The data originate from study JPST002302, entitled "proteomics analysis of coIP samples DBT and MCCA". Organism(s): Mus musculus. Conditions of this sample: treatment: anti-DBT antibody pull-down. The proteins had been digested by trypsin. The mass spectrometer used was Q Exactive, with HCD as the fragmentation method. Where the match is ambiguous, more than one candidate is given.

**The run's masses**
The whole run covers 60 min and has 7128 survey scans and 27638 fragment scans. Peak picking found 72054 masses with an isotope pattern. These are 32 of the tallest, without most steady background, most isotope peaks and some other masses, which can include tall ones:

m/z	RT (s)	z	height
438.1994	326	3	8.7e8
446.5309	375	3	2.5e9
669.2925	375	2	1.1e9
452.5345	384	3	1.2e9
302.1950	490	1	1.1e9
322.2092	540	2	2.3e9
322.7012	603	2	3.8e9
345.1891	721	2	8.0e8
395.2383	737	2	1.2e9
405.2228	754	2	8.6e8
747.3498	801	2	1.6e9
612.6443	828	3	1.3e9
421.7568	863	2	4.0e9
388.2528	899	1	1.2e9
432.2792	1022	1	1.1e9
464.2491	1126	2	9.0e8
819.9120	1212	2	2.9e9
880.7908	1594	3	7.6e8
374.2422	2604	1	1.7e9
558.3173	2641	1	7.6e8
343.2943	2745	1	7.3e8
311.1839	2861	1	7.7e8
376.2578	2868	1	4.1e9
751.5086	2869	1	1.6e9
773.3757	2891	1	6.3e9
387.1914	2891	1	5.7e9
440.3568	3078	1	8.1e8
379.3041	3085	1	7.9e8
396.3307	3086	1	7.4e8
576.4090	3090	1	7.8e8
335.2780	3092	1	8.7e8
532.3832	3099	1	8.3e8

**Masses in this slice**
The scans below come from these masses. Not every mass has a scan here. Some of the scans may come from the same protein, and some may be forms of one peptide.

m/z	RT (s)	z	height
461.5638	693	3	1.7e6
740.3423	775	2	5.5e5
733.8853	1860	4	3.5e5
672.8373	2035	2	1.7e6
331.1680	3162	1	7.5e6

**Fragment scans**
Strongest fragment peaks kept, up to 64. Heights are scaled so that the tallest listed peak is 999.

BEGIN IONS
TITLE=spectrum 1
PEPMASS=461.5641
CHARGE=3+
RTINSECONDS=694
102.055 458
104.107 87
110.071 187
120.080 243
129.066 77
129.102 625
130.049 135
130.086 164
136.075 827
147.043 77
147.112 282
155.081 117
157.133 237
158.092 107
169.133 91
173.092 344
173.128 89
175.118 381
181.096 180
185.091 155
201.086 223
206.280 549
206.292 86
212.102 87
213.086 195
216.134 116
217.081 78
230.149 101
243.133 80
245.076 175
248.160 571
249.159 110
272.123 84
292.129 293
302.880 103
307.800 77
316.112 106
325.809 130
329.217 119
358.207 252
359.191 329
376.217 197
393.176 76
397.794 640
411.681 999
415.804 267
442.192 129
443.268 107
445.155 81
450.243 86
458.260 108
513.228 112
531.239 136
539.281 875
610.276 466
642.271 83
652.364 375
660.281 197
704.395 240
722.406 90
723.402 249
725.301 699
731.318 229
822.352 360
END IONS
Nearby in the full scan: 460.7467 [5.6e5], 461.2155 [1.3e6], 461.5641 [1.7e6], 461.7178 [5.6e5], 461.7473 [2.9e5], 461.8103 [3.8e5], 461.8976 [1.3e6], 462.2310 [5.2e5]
Ions assigned: imm. E (102.06), y1-H2O (129.10), y1-NH3 (130.09), imm. Y (136.08), y1 (147.11), b2 (216.13), y2-H2O (230.15), y2 (248.16), internal AEA (272.12), internal DEA (316.11), y3-H2O (358.21), y3-NH3 (359.19), y3 (376.22), internal YQT (393.18), b4-H2O (442.19), internal DEAE (445.16), b5-H2O (513.23), b5 (531.24), y4 (539.28), b11-NH3++ (610.28), b6-H2O (642.27), y5 (652.36), b6 (660.28), y6 (723.40), b7 (731.32)
Possible peptides:
- SKDEAEALYQTK (confidence 99%)

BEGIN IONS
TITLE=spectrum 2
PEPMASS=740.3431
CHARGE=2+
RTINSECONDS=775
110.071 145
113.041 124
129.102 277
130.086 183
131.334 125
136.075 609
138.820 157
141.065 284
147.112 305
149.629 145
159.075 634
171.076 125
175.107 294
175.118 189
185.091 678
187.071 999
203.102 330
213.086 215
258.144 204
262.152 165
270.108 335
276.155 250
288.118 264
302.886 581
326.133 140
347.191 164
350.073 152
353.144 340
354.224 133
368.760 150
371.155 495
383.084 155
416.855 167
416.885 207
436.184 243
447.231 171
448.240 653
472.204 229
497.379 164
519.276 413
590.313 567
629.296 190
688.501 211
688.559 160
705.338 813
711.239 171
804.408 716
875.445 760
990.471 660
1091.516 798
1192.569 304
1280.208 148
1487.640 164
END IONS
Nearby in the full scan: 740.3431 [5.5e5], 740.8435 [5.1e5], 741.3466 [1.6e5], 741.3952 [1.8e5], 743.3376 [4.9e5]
Ions assigned: y1-H2O (129.10), y1-NH3 (130.09), y1 (147.11), a2 (159.08), internal TT-CO (175.11), internal TT-H2O (185.09), b2 (187.07), internal TT (203.10), y2-H2O (258.14), b3-H2O (270.11), y2 (276.16), b3 (288.12), y3 (347.19), b4-H2O (371.16), y4 (448.24), b5-H2O (472.20), y5 (519.28), y6 (590.31), y7 (705.34), y8 (804.41), y9 (875.45), y10 (990.47), y11 (1091.52), y12 (1192.57)
Possible peptides:
- GETTTDAVDAATAEK (confidence 75%)

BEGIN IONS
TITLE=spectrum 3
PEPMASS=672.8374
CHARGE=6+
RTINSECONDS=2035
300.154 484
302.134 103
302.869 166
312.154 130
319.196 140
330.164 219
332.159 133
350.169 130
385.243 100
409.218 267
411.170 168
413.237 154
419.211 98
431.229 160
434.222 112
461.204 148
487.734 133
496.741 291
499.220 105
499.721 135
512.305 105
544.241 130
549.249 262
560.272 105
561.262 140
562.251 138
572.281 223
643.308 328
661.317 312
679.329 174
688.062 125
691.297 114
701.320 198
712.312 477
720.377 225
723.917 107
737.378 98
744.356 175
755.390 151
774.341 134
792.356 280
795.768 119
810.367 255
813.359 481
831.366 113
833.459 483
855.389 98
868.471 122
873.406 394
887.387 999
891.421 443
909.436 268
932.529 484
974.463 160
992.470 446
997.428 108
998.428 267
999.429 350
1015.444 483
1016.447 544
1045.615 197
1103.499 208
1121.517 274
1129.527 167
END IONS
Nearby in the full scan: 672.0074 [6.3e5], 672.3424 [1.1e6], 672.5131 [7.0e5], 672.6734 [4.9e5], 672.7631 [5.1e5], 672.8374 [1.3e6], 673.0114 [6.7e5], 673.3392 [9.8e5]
Ions assigned: none
Possible peptides: no confident match

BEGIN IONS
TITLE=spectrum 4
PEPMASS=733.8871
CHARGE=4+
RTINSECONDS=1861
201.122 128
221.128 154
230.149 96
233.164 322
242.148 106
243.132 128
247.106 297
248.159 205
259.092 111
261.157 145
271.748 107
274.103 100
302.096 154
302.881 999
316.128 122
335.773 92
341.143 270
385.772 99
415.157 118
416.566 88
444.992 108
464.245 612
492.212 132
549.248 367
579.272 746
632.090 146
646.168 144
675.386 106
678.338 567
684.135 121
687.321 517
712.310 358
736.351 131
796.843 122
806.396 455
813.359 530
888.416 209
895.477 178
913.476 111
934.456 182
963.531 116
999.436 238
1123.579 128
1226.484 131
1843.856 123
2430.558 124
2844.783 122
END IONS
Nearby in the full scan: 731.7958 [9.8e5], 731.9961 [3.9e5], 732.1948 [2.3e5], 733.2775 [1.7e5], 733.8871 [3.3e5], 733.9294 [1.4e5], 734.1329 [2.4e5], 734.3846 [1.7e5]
Ions assigned: a2 (233.16), b2 (261.16), y4 (464.25), y5 (579.27), y6 (678.34), y7 (806.40), b7 (888.42), y8 (934.46)
Possible peptides:
- FLEQQNQVLQTKWELLQQVDTSTR (confidence 85%)

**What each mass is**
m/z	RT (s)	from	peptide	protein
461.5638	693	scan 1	SKDEAEALYQTK	Krt77 (or a close relative), a contaminant
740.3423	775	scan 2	GETTTDAVDAATAEK (uncertain)	-
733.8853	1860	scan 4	FLEQQNQVLQTKWELLQQVDTSTR	KRT1 of Homo sapiens (or a close relative), a contaminant
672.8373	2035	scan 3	unknown	-
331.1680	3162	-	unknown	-